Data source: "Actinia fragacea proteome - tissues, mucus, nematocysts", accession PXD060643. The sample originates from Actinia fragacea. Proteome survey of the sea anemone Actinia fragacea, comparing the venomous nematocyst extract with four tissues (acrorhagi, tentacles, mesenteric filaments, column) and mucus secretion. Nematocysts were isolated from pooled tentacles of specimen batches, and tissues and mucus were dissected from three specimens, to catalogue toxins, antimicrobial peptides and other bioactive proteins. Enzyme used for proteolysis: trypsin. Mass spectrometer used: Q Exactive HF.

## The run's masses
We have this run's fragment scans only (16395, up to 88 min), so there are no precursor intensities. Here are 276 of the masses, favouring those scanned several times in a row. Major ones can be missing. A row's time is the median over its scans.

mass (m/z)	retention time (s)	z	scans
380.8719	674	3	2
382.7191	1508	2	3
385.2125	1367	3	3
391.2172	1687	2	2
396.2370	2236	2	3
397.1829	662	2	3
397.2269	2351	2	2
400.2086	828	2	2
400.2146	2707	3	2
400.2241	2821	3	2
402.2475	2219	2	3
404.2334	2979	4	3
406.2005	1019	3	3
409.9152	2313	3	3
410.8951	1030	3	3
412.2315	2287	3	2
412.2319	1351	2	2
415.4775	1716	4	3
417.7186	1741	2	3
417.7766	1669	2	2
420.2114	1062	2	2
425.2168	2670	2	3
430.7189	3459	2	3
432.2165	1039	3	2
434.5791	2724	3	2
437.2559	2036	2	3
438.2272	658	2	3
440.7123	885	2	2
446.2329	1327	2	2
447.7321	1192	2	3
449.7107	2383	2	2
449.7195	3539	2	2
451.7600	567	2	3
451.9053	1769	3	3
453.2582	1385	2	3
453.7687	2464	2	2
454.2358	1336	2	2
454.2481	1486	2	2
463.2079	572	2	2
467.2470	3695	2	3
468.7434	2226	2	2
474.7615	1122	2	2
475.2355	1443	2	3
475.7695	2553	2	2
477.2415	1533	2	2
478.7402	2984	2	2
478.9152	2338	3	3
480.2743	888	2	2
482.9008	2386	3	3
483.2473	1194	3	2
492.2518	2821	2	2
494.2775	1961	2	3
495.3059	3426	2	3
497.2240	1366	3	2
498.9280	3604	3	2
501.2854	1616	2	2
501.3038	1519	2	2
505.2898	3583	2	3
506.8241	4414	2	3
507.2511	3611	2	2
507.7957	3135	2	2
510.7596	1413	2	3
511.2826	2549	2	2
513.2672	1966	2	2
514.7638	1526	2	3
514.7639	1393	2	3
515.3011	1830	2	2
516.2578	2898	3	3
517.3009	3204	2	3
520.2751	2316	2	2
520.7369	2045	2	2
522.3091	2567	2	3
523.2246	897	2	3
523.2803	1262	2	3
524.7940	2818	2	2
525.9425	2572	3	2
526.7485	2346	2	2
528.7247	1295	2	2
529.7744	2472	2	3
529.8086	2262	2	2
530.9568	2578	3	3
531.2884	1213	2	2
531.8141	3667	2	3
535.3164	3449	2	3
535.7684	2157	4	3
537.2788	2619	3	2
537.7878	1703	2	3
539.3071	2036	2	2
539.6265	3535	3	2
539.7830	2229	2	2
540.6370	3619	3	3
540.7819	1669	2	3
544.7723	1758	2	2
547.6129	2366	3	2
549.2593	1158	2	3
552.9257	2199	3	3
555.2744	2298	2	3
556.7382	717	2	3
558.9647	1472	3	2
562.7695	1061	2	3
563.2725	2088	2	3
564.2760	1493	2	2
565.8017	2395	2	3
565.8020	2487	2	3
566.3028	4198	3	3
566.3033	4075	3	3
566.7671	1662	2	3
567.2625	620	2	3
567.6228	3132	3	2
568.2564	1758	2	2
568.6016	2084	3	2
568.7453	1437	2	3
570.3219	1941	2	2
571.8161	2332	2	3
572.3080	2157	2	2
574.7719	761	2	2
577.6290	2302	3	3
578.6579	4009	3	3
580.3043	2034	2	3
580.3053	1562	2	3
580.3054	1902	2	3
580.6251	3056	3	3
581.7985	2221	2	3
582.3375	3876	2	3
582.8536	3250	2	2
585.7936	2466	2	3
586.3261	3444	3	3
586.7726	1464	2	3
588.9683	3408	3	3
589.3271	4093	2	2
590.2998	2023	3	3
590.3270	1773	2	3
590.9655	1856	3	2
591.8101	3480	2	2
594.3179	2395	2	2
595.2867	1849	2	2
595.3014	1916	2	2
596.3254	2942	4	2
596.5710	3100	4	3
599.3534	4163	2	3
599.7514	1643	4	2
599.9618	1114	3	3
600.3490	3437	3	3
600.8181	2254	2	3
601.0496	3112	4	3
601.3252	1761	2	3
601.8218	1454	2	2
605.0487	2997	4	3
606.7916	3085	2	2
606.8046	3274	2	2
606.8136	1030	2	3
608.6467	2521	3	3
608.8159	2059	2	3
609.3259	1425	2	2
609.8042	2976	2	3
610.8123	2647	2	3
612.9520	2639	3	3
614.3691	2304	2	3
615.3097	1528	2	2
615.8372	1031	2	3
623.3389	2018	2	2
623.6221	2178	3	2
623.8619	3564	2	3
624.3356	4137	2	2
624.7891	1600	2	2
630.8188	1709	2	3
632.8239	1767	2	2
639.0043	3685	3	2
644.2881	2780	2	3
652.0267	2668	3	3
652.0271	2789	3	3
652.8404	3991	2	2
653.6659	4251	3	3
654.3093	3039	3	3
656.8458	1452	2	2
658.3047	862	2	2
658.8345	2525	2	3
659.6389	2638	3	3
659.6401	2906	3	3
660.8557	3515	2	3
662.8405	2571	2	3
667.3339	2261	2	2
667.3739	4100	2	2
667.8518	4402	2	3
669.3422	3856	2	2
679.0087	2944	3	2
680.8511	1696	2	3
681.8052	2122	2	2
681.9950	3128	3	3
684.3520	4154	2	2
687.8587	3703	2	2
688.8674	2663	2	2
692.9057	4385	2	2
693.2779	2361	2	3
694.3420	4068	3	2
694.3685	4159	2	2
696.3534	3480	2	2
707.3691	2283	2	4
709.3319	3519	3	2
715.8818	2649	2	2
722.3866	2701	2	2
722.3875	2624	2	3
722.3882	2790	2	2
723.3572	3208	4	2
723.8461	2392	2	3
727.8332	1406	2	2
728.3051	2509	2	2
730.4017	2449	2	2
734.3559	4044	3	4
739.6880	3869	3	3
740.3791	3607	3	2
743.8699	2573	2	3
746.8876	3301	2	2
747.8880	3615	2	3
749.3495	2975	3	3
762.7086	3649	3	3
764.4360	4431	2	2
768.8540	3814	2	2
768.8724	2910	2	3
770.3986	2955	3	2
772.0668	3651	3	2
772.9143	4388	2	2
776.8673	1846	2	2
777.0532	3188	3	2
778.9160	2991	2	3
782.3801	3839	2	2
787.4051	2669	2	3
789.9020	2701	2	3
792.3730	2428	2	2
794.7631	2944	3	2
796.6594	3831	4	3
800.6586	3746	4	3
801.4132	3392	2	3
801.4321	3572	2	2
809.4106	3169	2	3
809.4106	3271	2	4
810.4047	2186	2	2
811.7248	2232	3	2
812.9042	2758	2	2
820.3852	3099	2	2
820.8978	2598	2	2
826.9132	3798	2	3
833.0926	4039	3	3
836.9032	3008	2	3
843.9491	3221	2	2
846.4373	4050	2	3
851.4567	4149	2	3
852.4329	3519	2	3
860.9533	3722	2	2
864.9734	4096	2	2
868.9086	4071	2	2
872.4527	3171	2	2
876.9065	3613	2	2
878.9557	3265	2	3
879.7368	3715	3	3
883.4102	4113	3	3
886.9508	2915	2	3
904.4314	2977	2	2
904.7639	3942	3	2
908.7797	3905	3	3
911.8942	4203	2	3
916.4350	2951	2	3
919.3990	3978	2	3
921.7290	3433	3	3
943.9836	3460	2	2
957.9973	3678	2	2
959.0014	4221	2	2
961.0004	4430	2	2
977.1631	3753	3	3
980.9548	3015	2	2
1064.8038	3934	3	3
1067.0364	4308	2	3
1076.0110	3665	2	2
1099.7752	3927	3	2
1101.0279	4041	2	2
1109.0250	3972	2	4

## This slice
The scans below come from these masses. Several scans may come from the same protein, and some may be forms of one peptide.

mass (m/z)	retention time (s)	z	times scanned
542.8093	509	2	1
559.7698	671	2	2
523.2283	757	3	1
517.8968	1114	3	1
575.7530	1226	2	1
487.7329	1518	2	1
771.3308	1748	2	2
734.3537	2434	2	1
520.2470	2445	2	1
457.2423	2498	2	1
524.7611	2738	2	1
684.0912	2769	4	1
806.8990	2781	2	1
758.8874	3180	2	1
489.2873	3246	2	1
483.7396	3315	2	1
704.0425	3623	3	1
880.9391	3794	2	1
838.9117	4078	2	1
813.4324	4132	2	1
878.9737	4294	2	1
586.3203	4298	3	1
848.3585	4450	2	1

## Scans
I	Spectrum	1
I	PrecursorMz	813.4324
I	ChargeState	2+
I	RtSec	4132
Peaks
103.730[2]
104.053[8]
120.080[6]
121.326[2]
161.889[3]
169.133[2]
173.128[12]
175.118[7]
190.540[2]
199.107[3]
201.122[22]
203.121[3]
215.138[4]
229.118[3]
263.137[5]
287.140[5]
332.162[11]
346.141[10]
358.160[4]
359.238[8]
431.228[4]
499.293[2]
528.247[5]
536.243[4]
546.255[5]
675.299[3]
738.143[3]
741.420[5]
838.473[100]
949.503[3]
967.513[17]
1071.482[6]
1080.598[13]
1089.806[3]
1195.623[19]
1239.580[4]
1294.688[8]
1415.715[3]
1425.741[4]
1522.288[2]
Best match: SIMVDLEPGPLDAIR (confidence 99%)
Source protein: Tubulin beta chain (LOC116296683, A0A6P8HZ83, Actinia tenebrosa)
What each peak is: {"y1": 175.118, "y3": 359.238, "y7": 741.420, "y8": 838.473, "y9": 967.513, "y10": 1080.598, "y11": 1195.623, "y12": 1294.688, "y13": 1425.741, "b2": 201.122, "b3": 332.162, "b4": 431.228, "b5": 546.255, "y9-H2O": 949.503, "b5-H2O": 528.247, "a2": 173.128, "internal DL": 229.118, "internal MVD": 346.141, "internal DLE": 358.160, "Imm-M": 104.053}

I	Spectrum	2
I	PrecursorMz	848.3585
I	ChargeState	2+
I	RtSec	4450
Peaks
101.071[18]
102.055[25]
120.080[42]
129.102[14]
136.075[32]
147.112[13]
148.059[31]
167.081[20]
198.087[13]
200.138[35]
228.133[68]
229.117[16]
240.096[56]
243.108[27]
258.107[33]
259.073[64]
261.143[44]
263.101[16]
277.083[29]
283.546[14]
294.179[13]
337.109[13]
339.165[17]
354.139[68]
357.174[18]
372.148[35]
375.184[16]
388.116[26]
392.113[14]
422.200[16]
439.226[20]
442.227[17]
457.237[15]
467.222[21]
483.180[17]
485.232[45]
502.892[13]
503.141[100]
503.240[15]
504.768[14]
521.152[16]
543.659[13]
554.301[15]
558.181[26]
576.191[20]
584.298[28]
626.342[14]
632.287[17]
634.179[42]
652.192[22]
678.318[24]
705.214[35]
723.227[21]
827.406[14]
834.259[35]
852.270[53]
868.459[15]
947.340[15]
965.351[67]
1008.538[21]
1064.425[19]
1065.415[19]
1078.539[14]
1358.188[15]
Best match: EM(+15.99)EDMAELVEQNLE (confidence 99%)
Source protein: Tropomyosin-2-like (LOC116295717, A0A6P8I3W1, Actinia tenebrosa)
What each peak is: {"y1": 148.059, "y2": 261.143, "y3": 375.184, "y4": 503.240, "y5": 632.287, "b2": 277.083, "b4": 521.152, "b5": 652.192, "b6": 723.227, "b7": 852.270, "b8": 965.351, "b9": 1064.425, "y3-H2O": 357.174, "y4-H2O": 485.232, "y7-NH3": 827.406, "b2-H2O": 259.073, "b3-H2O": 388.116, "b4-H2O": 503.141, "b5-H2O": 634.179, "b6-H2O": 705.214, "b7-H2O": 834.259, "b8-H2O": 947.340, "a1": 102.055, "internal NL-CO": 200.138, "internal NL": 228.133, "internal VE": 229.117, "internal EQ-H2O": 240.096, "internal QN": 243.108, "internal EQ": 258.107, "internal EQN-H2O": 354.139, "internal EQN": 372.148, "internal M(+15.99)ED": 392.113, "Imm-Q": 101.071}

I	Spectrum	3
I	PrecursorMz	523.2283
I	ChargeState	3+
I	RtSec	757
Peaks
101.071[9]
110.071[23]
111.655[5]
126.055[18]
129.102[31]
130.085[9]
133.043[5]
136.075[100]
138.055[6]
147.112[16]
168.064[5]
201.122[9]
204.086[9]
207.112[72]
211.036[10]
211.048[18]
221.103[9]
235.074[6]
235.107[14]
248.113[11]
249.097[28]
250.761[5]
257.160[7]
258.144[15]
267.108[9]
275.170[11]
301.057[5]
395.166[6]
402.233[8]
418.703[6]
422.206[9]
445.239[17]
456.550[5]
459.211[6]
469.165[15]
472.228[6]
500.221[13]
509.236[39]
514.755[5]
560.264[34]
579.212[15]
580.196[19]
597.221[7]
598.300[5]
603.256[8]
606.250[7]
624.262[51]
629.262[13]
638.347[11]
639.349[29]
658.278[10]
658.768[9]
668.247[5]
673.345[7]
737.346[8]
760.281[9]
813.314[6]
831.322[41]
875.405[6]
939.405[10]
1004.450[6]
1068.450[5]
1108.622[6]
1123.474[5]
Best match: AYQHESDLDSM(+15.99)QK (confidence 99%)
Source protein: Tropomyosin-2-like (LOC116295717, A0A6P8I3W1, Actinia tenebrosa)
What each peak is: {"y1": 147.112, "y2": 275.170, "y3": 422.206, "y4": 509.236, "y5": 624.262, "y6": 737.346, "y8": 939.405, "y9": 1068.450, "y10 2+": 603.256, "b2": 235.107, "b4": 500.221, "b5": 629.262, "b7": 831.322, "y1-H2O": 129.102, "y1-NH3": 130.085, "y2-H2O": 257.160, "y2-NH3": 258.144, "y4-CH4SO": 445.239, "y5-CH4SO": 560.264, "y5-H2O": 606.250, "y6-CH4SO": 673.345, "y8-CH4SO": 875.405, "y9-CH4SO": 1004.450, "y11-H2O 2+": 658.278, "y11-NH3 2+": 658.768, "b7-H2O": 813.314, "a2": 207.112, "a4": 472.228, "internal SM(+15.99)": 235.074, "internal HE-H2O": 249.097, "internal HE": 267.108, "internal QHE": 395.166, "internal HESD": 469.165, "Imm-Q": 101.071, "Imm-H": 110.071, "Imm-Y": 136.075}

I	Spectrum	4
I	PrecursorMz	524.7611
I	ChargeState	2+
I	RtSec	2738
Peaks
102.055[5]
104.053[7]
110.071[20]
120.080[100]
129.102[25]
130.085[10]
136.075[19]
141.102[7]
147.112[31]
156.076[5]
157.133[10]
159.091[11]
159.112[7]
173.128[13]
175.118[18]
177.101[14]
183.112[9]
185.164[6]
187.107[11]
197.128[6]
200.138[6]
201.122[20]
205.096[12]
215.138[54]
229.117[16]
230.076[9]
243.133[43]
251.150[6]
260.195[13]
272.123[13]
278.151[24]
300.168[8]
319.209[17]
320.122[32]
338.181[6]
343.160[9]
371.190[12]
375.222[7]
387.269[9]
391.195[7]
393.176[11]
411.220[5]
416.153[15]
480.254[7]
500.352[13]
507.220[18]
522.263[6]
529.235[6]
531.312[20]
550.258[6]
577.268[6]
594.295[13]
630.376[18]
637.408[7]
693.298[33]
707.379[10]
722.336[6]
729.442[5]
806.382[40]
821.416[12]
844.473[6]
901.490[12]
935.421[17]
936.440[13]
Best match: IEIWNDMK (confidence 99%)
Source protein: Uncharacterized protein LOC116302789 (LOC116302789, A0A6P8INS1, Actinia tenebrosa)
What each peak is: {"y1": 147.112, "y2": 278.151, "y3": 393.176, "y4": 507.220, "y5": 693.298, "y6": 806.382, "y7": 935.421, "b2": 243.133, "y1-H2O": 129.102, "y1-NH3": 130.085, "a2": 215.138, "internal WND": 416.153, "internal IWND": 529.235, "Imm-E": 102.055, "Imm-M": 104.053, "Imm-W": 159.091}

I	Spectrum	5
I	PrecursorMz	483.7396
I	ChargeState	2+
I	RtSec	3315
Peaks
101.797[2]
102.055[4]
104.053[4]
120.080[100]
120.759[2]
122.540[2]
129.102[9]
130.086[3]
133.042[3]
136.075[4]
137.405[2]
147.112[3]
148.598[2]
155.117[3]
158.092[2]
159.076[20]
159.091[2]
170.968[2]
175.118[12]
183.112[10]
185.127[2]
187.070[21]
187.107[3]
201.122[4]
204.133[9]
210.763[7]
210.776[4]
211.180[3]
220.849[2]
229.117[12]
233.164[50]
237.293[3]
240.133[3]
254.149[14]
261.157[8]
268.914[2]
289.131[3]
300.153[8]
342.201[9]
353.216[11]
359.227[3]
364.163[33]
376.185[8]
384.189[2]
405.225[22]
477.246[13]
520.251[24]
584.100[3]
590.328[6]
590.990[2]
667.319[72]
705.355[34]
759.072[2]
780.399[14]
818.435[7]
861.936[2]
Best match: DAIFDVMR (confidence 99%)
Source protein: Tubulin beta chain (LOC116296683, A0A6P8HZ83, Actinia tenebrosa)
What each peak is: {"y1": 175.118, "y3": 405.225, "y4": 520.251, "y5": 667.319, "y6": 780.399, "b2": 187.070, "b3": 300.153, "y1-NH3": 158.092, "y2-NH3": 289.131, "a2": 159.076, "internal AI": 185.127, "internal IF-CO": 233.164, "internal IF": 261.157, "internal IFD": 376.185, "Imm-M": 104.053, "Imm-F": 120.080}

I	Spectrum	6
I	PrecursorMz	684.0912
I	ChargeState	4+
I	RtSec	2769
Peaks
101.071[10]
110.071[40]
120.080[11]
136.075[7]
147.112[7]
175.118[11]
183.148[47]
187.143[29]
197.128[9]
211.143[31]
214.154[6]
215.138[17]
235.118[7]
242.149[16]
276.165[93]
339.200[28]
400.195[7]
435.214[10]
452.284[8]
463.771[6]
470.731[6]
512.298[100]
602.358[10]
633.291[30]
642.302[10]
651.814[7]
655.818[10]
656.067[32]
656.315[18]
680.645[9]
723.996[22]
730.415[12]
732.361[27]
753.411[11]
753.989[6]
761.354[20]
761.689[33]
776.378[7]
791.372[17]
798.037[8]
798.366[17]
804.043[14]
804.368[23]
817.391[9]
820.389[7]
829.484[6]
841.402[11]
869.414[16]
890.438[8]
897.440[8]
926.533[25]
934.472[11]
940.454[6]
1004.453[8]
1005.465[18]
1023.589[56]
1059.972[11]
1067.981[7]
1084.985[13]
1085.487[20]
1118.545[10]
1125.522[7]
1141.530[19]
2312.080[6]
Best match: LPLQIEDASRPDTDELAHVNQDTR (confidence 99%)
Source protein: Aspartate--tRNA ligase, cytoplasmic (LOC116299569, A0A6P8IAA1, Actinia tenebrosa)
What each peak is: {"y1": 175.118, "y2": 276.165, "y5": 633.291, "y6": 732.361, "y7": 869.414, "y7 2+": 435.214, "y8": 940.454, "y8 2+": 470.731, "y17 3+": 642.302, "y18 3+": 680.645, "y19 2+": 1084.985, "y20 2+": 1141.530, "y20 3+": 761.354, "y21 3+": 804.043, "y23 4+": 655.818, "b2": 211.143, "b4": 452.284, "b14 2+": 776.378, "b16 2+": 897.440, "a2": 183.148, "internal PLQ": 339.200, "Imm-Q": 101.071, "Imm-H": 110.071, "y20 3+ 13C": 761.689, "y19 2+ 13C": 1085.487}

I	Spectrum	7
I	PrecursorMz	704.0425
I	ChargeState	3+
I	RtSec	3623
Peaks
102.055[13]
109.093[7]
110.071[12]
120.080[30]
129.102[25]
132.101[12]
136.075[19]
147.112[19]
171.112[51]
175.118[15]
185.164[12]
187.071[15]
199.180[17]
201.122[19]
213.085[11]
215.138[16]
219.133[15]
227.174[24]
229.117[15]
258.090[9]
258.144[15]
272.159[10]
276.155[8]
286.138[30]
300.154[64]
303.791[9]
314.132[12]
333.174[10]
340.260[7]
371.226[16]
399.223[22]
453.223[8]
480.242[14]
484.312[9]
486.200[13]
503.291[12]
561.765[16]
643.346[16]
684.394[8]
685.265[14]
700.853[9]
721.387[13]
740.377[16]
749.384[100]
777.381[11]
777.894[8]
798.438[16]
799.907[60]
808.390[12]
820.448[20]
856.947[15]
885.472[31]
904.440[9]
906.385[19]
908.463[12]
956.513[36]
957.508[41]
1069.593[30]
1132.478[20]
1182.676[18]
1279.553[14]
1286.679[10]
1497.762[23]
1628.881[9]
Best match: LGEVLTPDTNLHVQIFGEK (confidence 99%)
Source protein: Uncharacterized protein LOC116290008 (LOC116290008, A0A6P8H8T6, Actinia tenebrosa)
What each peak is: {"y1": 147.112, "y2": 276.155, "y3": 333.174, "y4": 480.242, "y6": 721.387, "y7": 820.448, "y8": 957.508, "y11 2+": 643.346, "y12 2+": 700.853, "y13": 1497.762, "y13 2+": 749.384, "y14 2+": 799.907, "b2": 171.112, "b3": 300.154, "b4": 399.223, "y1-H2O": 129.102, "y2-H2O": 258.144, "y13-H2O 2+": 740.377, "b9-H2O": 908.463, "a3": 272.159, "a4": 371.226, "internal GE": 187.071, "internal EV-CO": 201.122, "internal PD": 213.085, "internal LT": 215.138, "internal EV": 229.117, "internal GEV": 286.138, "internal TPD": 314.132, "Imm-E": 102.055, "Imm-H": 110.071, "Imm-F": 120.080}
Looks chimeric with: LIILASGGPAELVR/2 at m/z 704.93, with y1 175.118, b2 227.174, b3 340.260, y8 798.438, y9 885.472, y10 956.513, y11 1069.593, y12 1182.676

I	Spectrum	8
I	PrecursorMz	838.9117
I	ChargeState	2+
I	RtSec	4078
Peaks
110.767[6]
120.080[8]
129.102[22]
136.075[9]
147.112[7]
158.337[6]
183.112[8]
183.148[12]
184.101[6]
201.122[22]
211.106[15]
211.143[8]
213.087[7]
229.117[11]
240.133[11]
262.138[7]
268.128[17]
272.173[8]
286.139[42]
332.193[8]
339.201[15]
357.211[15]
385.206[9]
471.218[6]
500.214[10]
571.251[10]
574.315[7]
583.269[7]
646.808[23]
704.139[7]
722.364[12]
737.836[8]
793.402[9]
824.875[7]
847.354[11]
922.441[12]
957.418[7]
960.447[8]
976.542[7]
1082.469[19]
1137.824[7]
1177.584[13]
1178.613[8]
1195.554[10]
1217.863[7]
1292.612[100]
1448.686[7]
Best match: EVGVPLC(+57.02)EAFELADK (confidence 99%)
Source protein: Tetratricopeptide repeat protein 38 (LOC116298811, A0A6P8I7E4, Actinia tenebrosa)
What each peak is: {"y1": 147.112, "y2": 262.138, "y6": 722.364, "y7": 793.402, "y8": 922.441, "y9": 1082.469, "y10": 1195.554, "y11": 1292.612, "y11 2+": 646.808, "y13": 1448.686, "b2": 229.117, "b3": 286.139, "b4": 385.206, "y1-H2O": 129.102, "b2-H2O": 211.106, "b3-H2O": 268.128, "a2": 201.122, "a4": 357.211, "internal PL-CO": 183.148, "internal PL": 211.143, "internal PLC(+57.02)E": 500.214, "internal PLC(+57.02)EA": 571.251, "Imm-F": 120.080}

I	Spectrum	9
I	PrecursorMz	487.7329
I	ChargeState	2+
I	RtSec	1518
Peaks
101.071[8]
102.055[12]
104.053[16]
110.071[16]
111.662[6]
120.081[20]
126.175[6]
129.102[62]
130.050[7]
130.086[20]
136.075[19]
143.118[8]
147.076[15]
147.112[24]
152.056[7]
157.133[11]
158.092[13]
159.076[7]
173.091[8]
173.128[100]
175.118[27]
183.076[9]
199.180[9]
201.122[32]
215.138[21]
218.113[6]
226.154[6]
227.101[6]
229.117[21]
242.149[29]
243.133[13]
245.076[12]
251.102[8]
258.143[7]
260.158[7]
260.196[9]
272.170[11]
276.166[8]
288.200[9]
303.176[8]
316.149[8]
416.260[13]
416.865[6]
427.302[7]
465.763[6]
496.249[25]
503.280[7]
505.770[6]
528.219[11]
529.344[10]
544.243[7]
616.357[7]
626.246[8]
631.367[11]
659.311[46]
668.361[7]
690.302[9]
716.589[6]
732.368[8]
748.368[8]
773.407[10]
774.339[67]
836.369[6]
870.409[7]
Best match: SLDYGYTR (confidence 98%)
Source protein: Purple acid phosphatase (LOC116294917, A0A6P8HSQ0, Actinia tenebrosa)
What each peak is: {"y1": 175.118, "y2": 276.166, "y4": 496.249, "y5": 659.311, "y6": 774.339, "b2": 201.122, "b3": 316.149, "y1-NH3": 158.092, "a2": 173.128, "Imm-Y": 136.075}

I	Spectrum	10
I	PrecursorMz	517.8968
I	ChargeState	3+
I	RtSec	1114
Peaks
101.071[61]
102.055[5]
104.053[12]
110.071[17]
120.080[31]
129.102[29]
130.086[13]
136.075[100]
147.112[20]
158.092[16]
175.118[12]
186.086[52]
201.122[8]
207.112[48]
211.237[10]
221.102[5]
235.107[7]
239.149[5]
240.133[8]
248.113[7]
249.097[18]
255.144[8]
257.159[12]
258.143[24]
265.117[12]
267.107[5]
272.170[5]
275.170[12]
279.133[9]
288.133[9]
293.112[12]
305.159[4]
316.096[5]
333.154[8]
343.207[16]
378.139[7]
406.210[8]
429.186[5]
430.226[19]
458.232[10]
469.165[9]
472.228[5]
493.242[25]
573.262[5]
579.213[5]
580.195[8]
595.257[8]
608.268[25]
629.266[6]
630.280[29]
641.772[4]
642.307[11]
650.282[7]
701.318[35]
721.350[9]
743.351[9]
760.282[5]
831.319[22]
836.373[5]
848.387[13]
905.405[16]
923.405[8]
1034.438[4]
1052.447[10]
Compared with scan 3, the neutral mass is about 15.99 Da lighter. Shared peaks include scan 3's b2, b5, b7, y1 and y2. Moved by the same mass: that scan's y3 to 406.210, y4 to 493.242, y5 to 608.268, y6 to 721.350, y8 to 923.405.
Best match: AYQHESDLDSMQK (confidence 99%)
Source protein: Tropomyosin-2-like (LOC116295717, A0A6P8I3W1, Actinia tenebrosa)
What each peak is: {"y1": 147.112, "y2": 275.170, "y3": 406.210, "y4": 493.242, "y5": 608.268, "y6": 721.350, "y7": 836.373, "y8": 923.405, "y9": 1052.447, "y10 2+": 595.257, "b2": 235.107, "b5": 629.266, "b7": 831.319, "y1-H2O": 129.102, "y1-NH3": 130.086, "y2-H2O": 257.159, "y2-NH3": 258.143, "y8-H2O": 905.405, "y9-H2O": 1034.438, "y11-H2O 2+": 650.282, "a2": 207.112, "internal HE-H2O": 249.097, "internal HE": 267.107, "internal YQH": 429.186, "internal HESD": 469.165, "Imm-Q": 101.071, "Imm-E": 102.055, "Imm-M": 104.053, "Imm-H": 110.071, "Imm-Y": 136.075}

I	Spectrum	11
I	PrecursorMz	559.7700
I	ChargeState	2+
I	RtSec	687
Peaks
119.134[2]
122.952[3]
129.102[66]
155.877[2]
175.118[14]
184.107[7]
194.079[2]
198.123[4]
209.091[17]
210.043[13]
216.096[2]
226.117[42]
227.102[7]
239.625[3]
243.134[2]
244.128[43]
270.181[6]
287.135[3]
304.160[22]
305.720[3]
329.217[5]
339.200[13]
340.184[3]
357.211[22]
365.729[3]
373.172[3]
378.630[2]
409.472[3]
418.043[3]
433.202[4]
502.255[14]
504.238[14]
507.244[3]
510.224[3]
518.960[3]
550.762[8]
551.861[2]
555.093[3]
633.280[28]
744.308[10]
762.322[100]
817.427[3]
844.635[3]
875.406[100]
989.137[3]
Best match: DKIEEAEER (confidence 99%)
Source protein: Tropomyosin-2-like (LOC116295717, A0A6P8I3W1, Actinia tenebrosa)
What each peak is: {"y1": 175.118, "y2": 304.160, "y3": 433.202, "y4": 504.238, "y5": 633.280, "y6": 762.322, "y7": 875.406, "y8 2+": 502.255, "b2": 244.128, "b3": 357.211, "y2-NH3": 287.135, "y6-H2O": 744.308, "b2-H2O": 226.117, "b2-NH3": 227.102, "b3-H2O": 339.200, "b3-NH3": 340.184, "a3": 329.217, "precursor-H2O 2+": 550.762, "internal IE": 243.134}

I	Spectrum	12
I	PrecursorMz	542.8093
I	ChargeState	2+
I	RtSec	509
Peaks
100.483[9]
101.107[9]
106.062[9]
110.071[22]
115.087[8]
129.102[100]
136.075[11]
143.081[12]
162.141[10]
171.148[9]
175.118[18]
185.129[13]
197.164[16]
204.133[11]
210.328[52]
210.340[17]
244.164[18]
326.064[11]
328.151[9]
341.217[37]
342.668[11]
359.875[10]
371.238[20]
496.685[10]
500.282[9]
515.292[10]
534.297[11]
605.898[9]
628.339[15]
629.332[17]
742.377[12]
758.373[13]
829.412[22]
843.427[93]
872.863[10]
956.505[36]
Best match: KITNQEPVR (confidence 99%)
Source protein: Uncharacterized protein LOC116289900 (LOC116289900, A0A6P8HAR1, Actinia tenebrosa)
What each peak is: {"y1": 175.118, "y3": 371.238, "y4": 500.282, "y5": 628.339, "y6": 742.377, "y7": 843.427, "y8": 956.505, "a1": 101.107, "precursor-NH3 2+": 534.297}

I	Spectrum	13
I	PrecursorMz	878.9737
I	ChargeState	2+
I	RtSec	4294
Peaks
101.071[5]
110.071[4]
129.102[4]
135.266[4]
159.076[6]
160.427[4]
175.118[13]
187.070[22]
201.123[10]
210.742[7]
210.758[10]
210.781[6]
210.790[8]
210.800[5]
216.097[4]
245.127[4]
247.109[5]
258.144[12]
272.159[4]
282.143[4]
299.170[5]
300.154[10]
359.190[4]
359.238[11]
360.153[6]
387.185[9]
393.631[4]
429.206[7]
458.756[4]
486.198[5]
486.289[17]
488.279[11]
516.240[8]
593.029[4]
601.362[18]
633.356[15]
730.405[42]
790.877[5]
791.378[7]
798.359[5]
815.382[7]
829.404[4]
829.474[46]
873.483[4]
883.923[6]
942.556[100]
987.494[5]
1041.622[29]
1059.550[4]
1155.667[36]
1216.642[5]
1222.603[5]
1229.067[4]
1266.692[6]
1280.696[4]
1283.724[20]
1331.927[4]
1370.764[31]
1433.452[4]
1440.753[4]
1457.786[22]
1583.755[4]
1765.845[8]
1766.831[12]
Best match: GELSSQNVLVELEAIR (confidence 99%)
Source protein: Uncharacterized protein LOC116302789 (LOC116302789, A0A6P8INS1, Actinia tenebrosa)
What each peak is: {"y1": 175.118, "y3": 359.238, "y4": 488.279, "y5": 601.362, "y6": 730.405, "y7": 829.474, "y8": 942.556, "y9": 1041.622, "y10": 1155.667, "y11": 1283.724, "y12": 1370.764, "y13": 1457.786, "b2": 187.070, "b3": 300.154, "b4": 387.185, "b8": 815.382, "y11-NH3": 1266.692, "y11-H2O 2+": 633.356, "y13-NH3": 1440.753, "b3-H2O": 282.143, "b8-NH3": 798.359, "a2": 159.076, "a3": 272.159, "a4": 359.190, "internal LS": 201.123, "internal SQ": 216.097, "internal SQNV": 429.206, "Imm-Q": 101.071}

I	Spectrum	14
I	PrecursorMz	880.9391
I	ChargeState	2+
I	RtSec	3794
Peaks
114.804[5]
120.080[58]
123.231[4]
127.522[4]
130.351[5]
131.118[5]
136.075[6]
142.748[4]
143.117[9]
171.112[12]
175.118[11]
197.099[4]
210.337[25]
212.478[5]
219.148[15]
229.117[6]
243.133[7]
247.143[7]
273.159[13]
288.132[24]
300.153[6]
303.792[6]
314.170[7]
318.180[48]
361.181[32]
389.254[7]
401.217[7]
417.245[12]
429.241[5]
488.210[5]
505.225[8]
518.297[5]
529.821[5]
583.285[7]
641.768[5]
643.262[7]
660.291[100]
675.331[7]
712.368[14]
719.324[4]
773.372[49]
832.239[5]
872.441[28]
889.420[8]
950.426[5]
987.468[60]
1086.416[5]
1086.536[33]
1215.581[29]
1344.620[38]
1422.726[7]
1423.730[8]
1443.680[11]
Best match: GIFVEEVDVLPSDGER (confidence 99%)
Source protein: Uncharacterized protein LOC116290008 (LOC116290008, A0A6P8H8T6, Actinia tenebrosa)
What each peak is: {"y1": 175.118, "y3": 361.181, "y6": 660.291, "y7": 773.372, "y8": 872.441, "y9": 987.468, "y10": 1086.536, "y11": 1215.581, "y12": 1344.620, "y13": 1443.680, "b2": 171.112, "b3": 318.180, "b4": 417.245, "b6": 675.331, "b8": 889.420, "y6-NH3": 643.262, "a2": 143.117, "a4": 389.254, "internal FV-CO": 219.148, "internal VE": 229.117, "internal FV": 247.143, "internal VDV": 314.170, "internal FVEE": 505.225, "Imm-F": 120.080}

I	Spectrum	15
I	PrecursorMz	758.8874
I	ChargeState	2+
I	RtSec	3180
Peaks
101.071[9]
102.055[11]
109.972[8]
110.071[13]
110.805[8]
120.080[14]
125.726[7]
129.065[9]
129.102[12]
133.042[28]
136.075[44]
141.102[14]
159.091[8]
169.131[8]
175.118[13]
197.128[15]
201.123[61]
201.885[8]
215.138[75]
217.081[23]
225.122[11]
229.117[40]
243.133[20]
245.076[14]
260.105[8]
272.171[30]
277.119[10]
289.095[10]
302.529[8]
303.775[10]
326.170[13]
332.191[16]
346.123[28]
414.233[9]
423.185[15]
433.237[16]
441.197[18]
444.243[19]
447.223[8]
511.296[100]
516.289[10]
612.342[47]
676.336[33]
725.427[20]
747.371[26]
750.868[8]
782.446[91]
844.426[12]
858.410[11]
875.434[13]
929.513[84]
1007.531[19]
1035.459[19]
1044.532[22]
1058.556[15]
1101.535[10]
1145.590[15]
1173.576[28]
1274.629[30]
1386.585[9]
Best match: EITDEFGLTPAAPR (confidence 99%)
Source protein: Uncharacterized protein LOC116290008 (LOC116290008, A0A6P8H8T6, Actinia tenebrosa)
What each peak is: {"y1": 175.118, "y2": 272.171, "y5": 511.296, "y6": 612.342, "y7": 725.427, "y8": 782.446, "y9": 929.513, "y10": 1058.556, "y11": 1173.576, "y12": 1274.629, "b2": 243.133, "b2-H2O": 225.122, "b3-H2O": 326.170, "b4-H2O": 441.197, "a1": 102.055, "a2": 215.138, "internal TD": 217.081, "internal DE": 245.076, "internal EF": 277.119, "internal TDE": 346.123, "internal EFGL": 447.223, "Imm-F": 120.080}

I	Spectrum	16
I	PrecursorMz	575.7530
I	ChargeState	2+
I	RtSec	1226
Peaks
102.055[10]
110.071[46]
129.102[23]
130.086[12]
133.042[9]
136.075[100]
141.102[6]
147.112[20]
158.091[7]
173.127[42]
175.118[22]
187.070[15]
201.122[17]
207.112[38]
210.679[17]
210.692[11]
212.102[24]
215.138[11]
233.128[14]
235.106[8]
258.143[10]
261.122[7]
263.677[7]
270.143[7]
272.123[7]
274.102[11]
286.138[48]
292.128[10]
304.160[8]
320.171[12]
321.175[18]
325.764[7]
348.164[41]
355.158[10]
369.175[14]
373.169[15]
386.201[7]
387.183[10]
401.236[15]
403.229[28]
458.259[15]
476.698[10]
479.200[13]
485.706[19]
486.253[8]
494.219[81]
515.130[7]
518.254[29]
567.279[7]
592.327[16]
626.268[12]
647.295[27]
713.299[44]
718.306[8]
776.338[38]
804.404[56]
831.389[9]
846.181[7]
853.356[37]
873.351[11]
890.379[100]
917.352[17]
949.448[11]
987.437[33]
Best match: YPNEEDVER (confidence 99%)
Source protein: Uncharacterized protein LOC116289900 (LOC116289900, A0A6P8HAR1, Actinia tenebrosa)
What each peak is: {"y1": 175.118, "y2": 304.160, "y3": 403.229, "y4": 518.254, "y5": 647.295, "y6": 776.338, "y7": 890.379, "y8": 987.437, "y8 2+": 494.219, "b2": 261.122, "y1-NH3": 158.091, "y3-NH3": 386.201, "y7-NH3": 873.351, "y8-NH3 2+": 485.706, "a2": 233.128, "Imm-E": 102.055, "Imm-Y": 136.075}

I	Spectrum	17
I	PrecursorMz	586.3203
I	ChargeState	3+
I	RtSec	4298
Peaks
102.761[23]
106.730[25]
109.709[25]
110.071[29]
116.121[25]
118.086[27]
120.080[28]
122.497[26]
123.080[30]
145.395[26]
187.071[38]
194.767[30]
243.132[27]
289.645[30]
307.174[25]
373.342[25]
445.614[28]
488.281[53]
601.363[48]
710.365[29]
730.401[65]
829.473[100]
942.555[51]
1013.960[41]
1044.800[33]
The same neutral mass as scan 13, in a different charge state and at about the same time. Recurring here: scan 13's b2, y4, y5, y6, y7 and y8.
Best match: GELSSQNVLVELEAIR (confidence 90%)
Source protein: Uncharacterized protein LOC116302789 (LOC116302789, A0A6P8INS1, Actinia tenebrosa)
What each peak is: {"y4": 488.281, "y5": 601.363, "y6": 730.401, "y7": 829.473, "y8": 942.555, "b2": 187.071, "internal EL": 243.132}

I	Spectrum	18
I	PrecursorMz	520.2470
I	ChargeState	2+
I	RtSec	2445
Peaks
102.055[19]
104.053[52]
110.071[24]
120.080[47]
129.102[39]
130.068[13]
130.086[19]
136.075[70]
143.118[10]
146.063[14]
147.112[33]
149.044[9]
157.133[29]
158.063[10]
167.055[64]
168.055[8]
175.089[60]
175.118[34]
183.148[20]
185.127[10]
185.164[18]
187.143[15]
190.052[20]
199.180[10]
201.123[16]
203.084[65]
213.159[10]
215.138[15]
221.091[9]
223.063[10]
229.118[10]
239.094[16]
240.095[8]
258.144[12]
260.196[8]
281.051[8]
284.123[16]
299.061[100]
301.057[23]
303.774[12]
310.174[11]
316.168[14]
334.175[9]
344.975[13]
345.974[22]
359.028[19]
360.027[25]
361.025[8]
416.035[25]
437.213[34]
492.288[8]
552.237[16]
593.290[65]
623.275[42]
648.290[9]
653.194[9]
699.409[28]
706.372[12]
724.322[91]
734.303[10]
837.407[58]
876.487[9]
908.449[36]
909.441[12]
Best match: MALTADFDR (confidence 99%)
Source protein: Aspartate--tRNA ligase, cytoplasmic (LOC116299569, A0A6P8IAA1, Actinia tenebrosa)
What each peak is: {"y1": 175.118, "y3": 437.213, "y4": 552.237, "y5": 623.275, "y6": 724.322, "y7": 837.407, "y8": 908.449, "b2": 203.084, "b3": 316.168, "a2": 175.089, "Imm-M": 104.053, "Imm-F": 120.080}

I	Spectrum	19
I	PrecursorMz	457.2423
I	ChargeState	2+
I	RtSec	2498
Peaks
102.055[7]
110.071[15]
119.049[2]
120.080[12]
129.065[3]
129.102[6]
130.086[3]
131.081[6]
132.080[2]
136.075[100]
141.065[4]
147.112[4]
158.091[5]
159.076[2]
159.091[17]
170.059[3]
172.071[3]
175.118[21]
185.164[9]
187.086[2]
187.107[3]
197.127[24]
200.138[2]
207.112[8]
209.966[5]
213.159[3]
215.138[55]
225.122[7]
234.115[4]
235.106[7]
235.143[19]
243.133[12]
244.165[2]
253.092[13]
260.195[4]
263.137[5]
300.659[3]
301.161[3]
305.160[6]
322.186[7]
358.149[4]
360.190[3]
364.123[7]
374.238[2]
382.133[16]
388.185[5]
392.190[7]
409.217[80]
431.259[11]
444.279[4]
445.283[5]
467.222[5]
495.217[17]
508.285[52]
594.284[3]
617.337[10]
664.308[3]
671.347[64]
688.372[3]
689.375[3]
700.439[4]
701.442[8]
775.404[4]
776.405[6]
Best match: ELYVSFR (confidence 99%)
Source protein: ADP/ATP translocase (LOC116300298, A0A6P8I8U9, Actinia tenebrosa)
What each peak is: {"y1": 175.118, "y2": 322.186, "y3": 409.217, "y4": 508.285, "y5": 671.347, "b2": 243.133, "y1-NH3": 158.091, "y2-NH3": 305.160, "y3-NH3": 392.190, "b2-H2O": 225.122, "b3-H2O": 388.185, "a1": 102.055, "a2": 215.138, "internal VS": 187.107, "internal SF-CO": 207.112, "internal SF": 235.106, "internal YV-CO": 235.143, "internal YV": 263.137, "Imm-F": 120.080, "Imm-Y": 136.075}
Looks chimeric with: HDEIVSAWGNLK/3 at m/z 456.90, with y1 147.112, b2 253.092, y2 260.195, y3 374.238, b3 382.133, y4 431.259, b4 495.217, b5 594.284, y5 617.337, y6 688.372, y7 775.404

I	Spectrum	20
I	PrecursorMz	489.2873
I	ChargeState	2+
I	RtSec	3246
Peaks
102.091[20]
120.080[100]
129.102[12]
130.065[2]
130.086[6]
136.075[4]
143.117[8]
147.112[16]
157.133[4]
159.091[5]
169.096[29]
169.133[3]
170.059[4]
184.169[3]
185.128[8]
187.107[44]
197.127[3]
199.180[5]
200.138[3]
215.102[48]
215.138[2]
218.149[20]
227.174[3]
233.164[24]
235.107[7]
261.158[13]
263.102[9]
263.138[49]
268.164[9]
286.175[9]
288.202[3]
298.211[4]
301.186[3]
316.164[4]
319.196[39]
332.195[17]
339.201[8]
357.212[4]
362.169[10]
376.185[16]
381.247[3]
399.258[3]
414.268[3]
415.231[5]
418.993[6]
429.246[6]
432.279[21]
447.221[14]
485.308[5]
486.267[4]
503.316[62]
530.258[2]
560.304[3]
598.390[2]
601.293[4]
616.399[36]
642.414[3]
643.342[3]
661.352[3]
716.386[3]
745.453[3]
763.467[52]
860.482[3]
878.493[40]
Best match: VDFLALTAK (confidence 99%)
Source protein: Uncharacterized protein LOC116302789 (LOC116302789, A0A6P8INS1, Actinia tenebrosa)
What each peak is: {"y1": 147.112, "y2": 218.149, "y3": 319.196, "y4": 432.279, "y5": 503.316, "y6": 616.399, "y7": 763.467, "y8": 878.493, "b2": 215.102, "b3": 362.169, "y1-H2O": 129.102, "y1-NH3": 130.086, "y2-H2O": 200.138, "y3-H2O": 301.186, "y4-H2O": 414.268, "y5-H2O": 485.308, "y6-H2O": 598.390, "y7-H2O": 745.453, "y8-H2O": 860.482, "a2": 187.107, "internal LA-CO": 157.133, "internal LA": 185.128, "internal LT-H2O": 197.127, "internal LT": 215.138, "internal FL-CO": 233.164, "internal DF-CO": 235.107, "internal FL": 261.158, "internal DF": 263.102, "internal ALT-H2O": 268.164, "internal ALT": 286.175, "internal LAL": 298.211, "internal FLA": 332.195, "internal ALTA": 357.212, "internal DFL": 376.185, "internal LALT": 399.258, "internal DFLA": 447.221, "Imm-F": 120.080}

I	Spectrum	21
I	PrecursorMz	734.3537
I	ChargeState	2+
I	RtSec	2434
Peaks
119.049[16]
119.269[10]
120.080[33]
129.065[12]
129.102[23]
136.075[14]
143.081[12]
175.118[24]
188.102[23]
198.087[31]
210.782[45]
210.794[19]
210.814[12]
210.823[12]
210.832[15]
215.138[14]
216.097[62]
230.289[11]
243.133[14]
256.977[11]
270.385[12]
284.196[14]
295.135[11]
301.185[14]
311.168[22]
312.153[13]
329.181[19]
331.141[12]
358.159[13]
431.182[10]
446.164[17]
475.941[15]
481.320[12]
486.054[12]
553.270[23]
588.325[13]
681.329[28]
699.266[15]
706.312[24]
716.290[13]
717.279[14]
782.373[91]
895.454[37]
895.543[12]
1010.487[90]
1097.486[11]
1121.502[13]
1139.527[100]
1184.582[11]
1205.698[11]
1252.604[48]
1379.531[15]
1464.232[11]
Best match: NTLEDITQTNYR (confidence 90%)
Source protein: Uncharacterized protein LOC116302789 (LOC116302789, A0A6P8INS1, Actinia tenebrosa)
What each peak is: {"y1": 175.118, "y4": 553.270, "y5": 681.329, "y6": 782.373, "y7": 895.454, "y8": 1010.487, "y9": 1139.527, "y10": 1252.604, "b2": 216.097, "b3": 329.181, "b2-H2O": 198.087, "b3-H2O": 311.168, "b3-NH3": 312.153, "a2": 188.102, "a3": 301.185, "internal TL": 215.138, "internal LE": 243.133, "internal LED": 358.159, "Imm-Y": 136.075}

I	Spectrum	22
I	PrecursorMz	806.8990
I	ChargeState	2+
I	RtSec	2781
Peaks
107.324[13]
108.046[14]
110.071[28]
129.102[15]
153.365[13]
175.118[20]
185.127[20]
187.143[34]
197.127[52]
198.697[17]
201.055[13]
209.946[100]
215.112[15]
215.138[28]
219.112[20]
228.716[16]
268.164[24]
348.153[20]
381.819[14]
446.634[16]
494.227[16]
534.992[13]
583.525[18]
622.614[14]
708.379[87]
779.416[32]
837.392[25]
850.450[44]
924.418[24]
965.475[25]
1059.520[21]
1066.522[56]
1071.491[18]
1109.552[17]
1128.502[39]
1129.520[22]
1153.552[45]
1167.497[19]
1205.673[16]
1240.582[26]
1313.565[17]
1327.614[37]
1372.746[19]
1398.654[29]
Best match: ITASSSTDAAPAFFAR (confidence 99%)
Source protein: Uncharacterized protein LOC116290833 (LOC116290833, A0A6P8HMD4, Actinia tenebrosa)
What each peak is: {"y1": 175.118, "y6": 708.379, "y7": 779.416, "y8": 850.450, "y9": 965.475, "y10": 1066.522, "y11": 1153.552, "y12": 1240.582, "y13": 1327.614, "y14": 1398.654, "b2": 215.138, "b2-H2O": 197.127, "b3-H2O": 268.164, "a2": 187.143, "internal AF": 219.112}

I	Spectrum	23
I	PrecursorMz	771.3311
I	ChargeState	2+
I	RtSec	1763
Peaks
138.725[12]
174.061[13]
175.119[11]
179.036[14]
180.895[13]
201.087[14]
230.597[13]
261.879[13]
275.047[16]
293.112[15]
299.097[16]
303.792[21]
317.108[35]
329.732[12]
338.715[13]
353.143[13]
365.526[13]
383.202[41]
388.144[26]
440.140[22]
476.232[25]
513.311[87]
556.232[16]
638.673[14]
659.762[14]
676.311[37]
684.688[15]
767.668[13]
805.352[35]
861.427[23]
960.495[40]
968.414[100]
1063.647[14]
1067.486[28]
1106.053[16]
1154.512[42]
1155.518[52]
Best match: DSNASVYEAEAEEK (confidence 99%)
Source protein: Tropomyosin-2-like (LOC116295717, A0A6P8I3W1, Actinia tenebrosa)
What each peak is: {"y4": 476.232, "y6": 676.311, "y7": 805.352, "y8": 968.414, "y9": 1067.486, "y10": 1154.512, "b3": 317.108, "b4": 388.144, "b3-H2O": 299.097, "b6-H2O": 556.232, "y10 13C": 1155.518}

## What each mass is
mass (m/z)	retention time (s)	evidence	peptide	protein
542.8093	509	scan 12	KITNQEPVR	Uncharacterized protein LOC116289900 (A0A6P8HAR1)
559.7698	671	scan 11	DKIEEAEER	Tropomyosin-2-like (A0A6P8I3W1)
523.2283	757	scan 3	AYQHESDLDSM(+15.99)QK	Tropomyosin-2-like (A0A6P8I3W1)
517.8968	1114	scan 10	AYQHESDLDSMQK	Tropomyosin-2-like (A0A6P8I3W1)
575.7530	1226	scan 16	YPNEEDVER	Uncharacterized protein LOC116289900 (A0A6P8HAR1)
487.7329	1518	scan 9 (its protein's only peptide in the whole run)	SLDYGYTR	Purple acid phosphatase (A0A6P8HSQ0) (rests on one peptide)
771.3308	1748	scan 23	DSNASVYEAEAEEK	Tropomyosin-2-like (A0A6P8I3W1)
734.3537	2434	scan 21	NTLEDITQTNYR	Uncharacterized protein LOC116302789 (A0A6P8INS1)
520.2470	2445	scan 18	MALTADFDR	Aspartate--tRNA ligase, cytoplasmic (A0A6P8IAA1)
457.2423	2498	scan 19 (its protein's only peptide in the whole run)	ELYVSFR	ADP/ATP translocase (A0A6P8I8U9) (rests on one peptide)
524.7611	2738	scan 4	IEIWNDMK	Uncharacterized protein LOC116302789 (A0A6P8INS1)
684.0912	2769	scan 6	LPLQIEDASRPDTDELAHVNQDTR	Aspartate--tRNA ligase, cytoplasmic (A0A6P8IAA1)
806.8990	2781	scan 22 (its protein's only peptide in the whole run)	ITASSSTDAAPAFFAR	Uncharacterized protein LOC116290833 (A0A6P8HMD4) (rests on one peptide)
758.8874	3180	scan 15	EITDEFGLTPAAPR	Uncharacterized protein LOC116290008 (A0A6P8H8T6)
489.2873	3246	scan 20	VDFLALTAK	Uncharacterized protein LOC116302789 (A0A6P8INS1)
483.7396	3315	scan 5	DAIFDVMR	Tubulin beta chain (A0A6P8HZ83)
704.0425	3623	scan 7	LGEVLTPDTNLHVQIFGEK	Uncharacterized protein LOC116290008 (A0A6P8H8T6)
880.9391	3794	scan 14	GIFVEEVDVLPSDGER	Uncharacterized protein LOC116290008 (A0A6P8H8T6)
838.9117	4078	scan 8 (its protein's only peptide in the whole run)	EVGVPLC(+57.02)EAFELADK	Tetratricopeptide repeat protein 38 (A0A6P8I7E4) (rests on one peptide)
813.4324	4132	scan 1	SIMVDLEPGPLDAIR	Tubulin beta chain (A0A6P8HZ83)
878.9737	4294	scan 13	GELSSQNVLVELEAIR	Uncharacterized protein LOC116302789 (A0A6P8INS1)
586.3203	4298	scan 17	GELSSQNVLVELEAIR	Uncharacterized protein LOC116302789 (A0A6P8INS1)
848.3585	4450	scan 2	EM(+15.99)EDMAELVEQNLE	Tropomyosin-2-like (A0A6P8I3W1)

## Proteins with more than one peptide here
- Scans 1 and 5: 2 peptides of Tubulin beta chain (LOC116296683, A0A6P8HZ83, Actinia tenebrosa). These scans cover residues 64-78 and 115-122 of its 454 residues.
- Scans 2, 3, 10, 11 and 23: 4 peptides of Tropomyosin-2-like (LOC116295717, A0A6P8I3W1, Actinia tenebrosa). These scans cover residues 21-29, 44-56, 177-190 and 239-252 of its 252 residues.
- Scans 4, 13, 17, 20 and 21: 4 peptides of Uncharacterized protein LOC116302789 (LOC116302789, A0A6P8INS1, Actinia tenebrosa). These scans cover residues 140-160, 162-169 and 389-404 of its 483 residues.
- Scans 6 and 18: 2 peptides of Aspartate--tRNA ligase, cytoplasmic (LOC116299569, A0A6P8IAA1, Actinia tenebrosa). These scans cover residues 230-253 and 330-338 of its 575 residues.
- Scans 7, 14 and 15: 3 peptides of Uncharacterized protein LOC116290008 (LOC116290008, A0A6P8H8T6, Actinia tenebrosa). These scans cover residues 331-349, 400-415 and 1627-1640 of its 1753 residues.
- Scans 12 and 16: 2 peptides of Uncharacterized protein LOC116289900 (LOC116289900, A0A6P8HAR1, Actinia tenebrosa). These scans cover residues 123-131 and 141-149 of its 334 residues.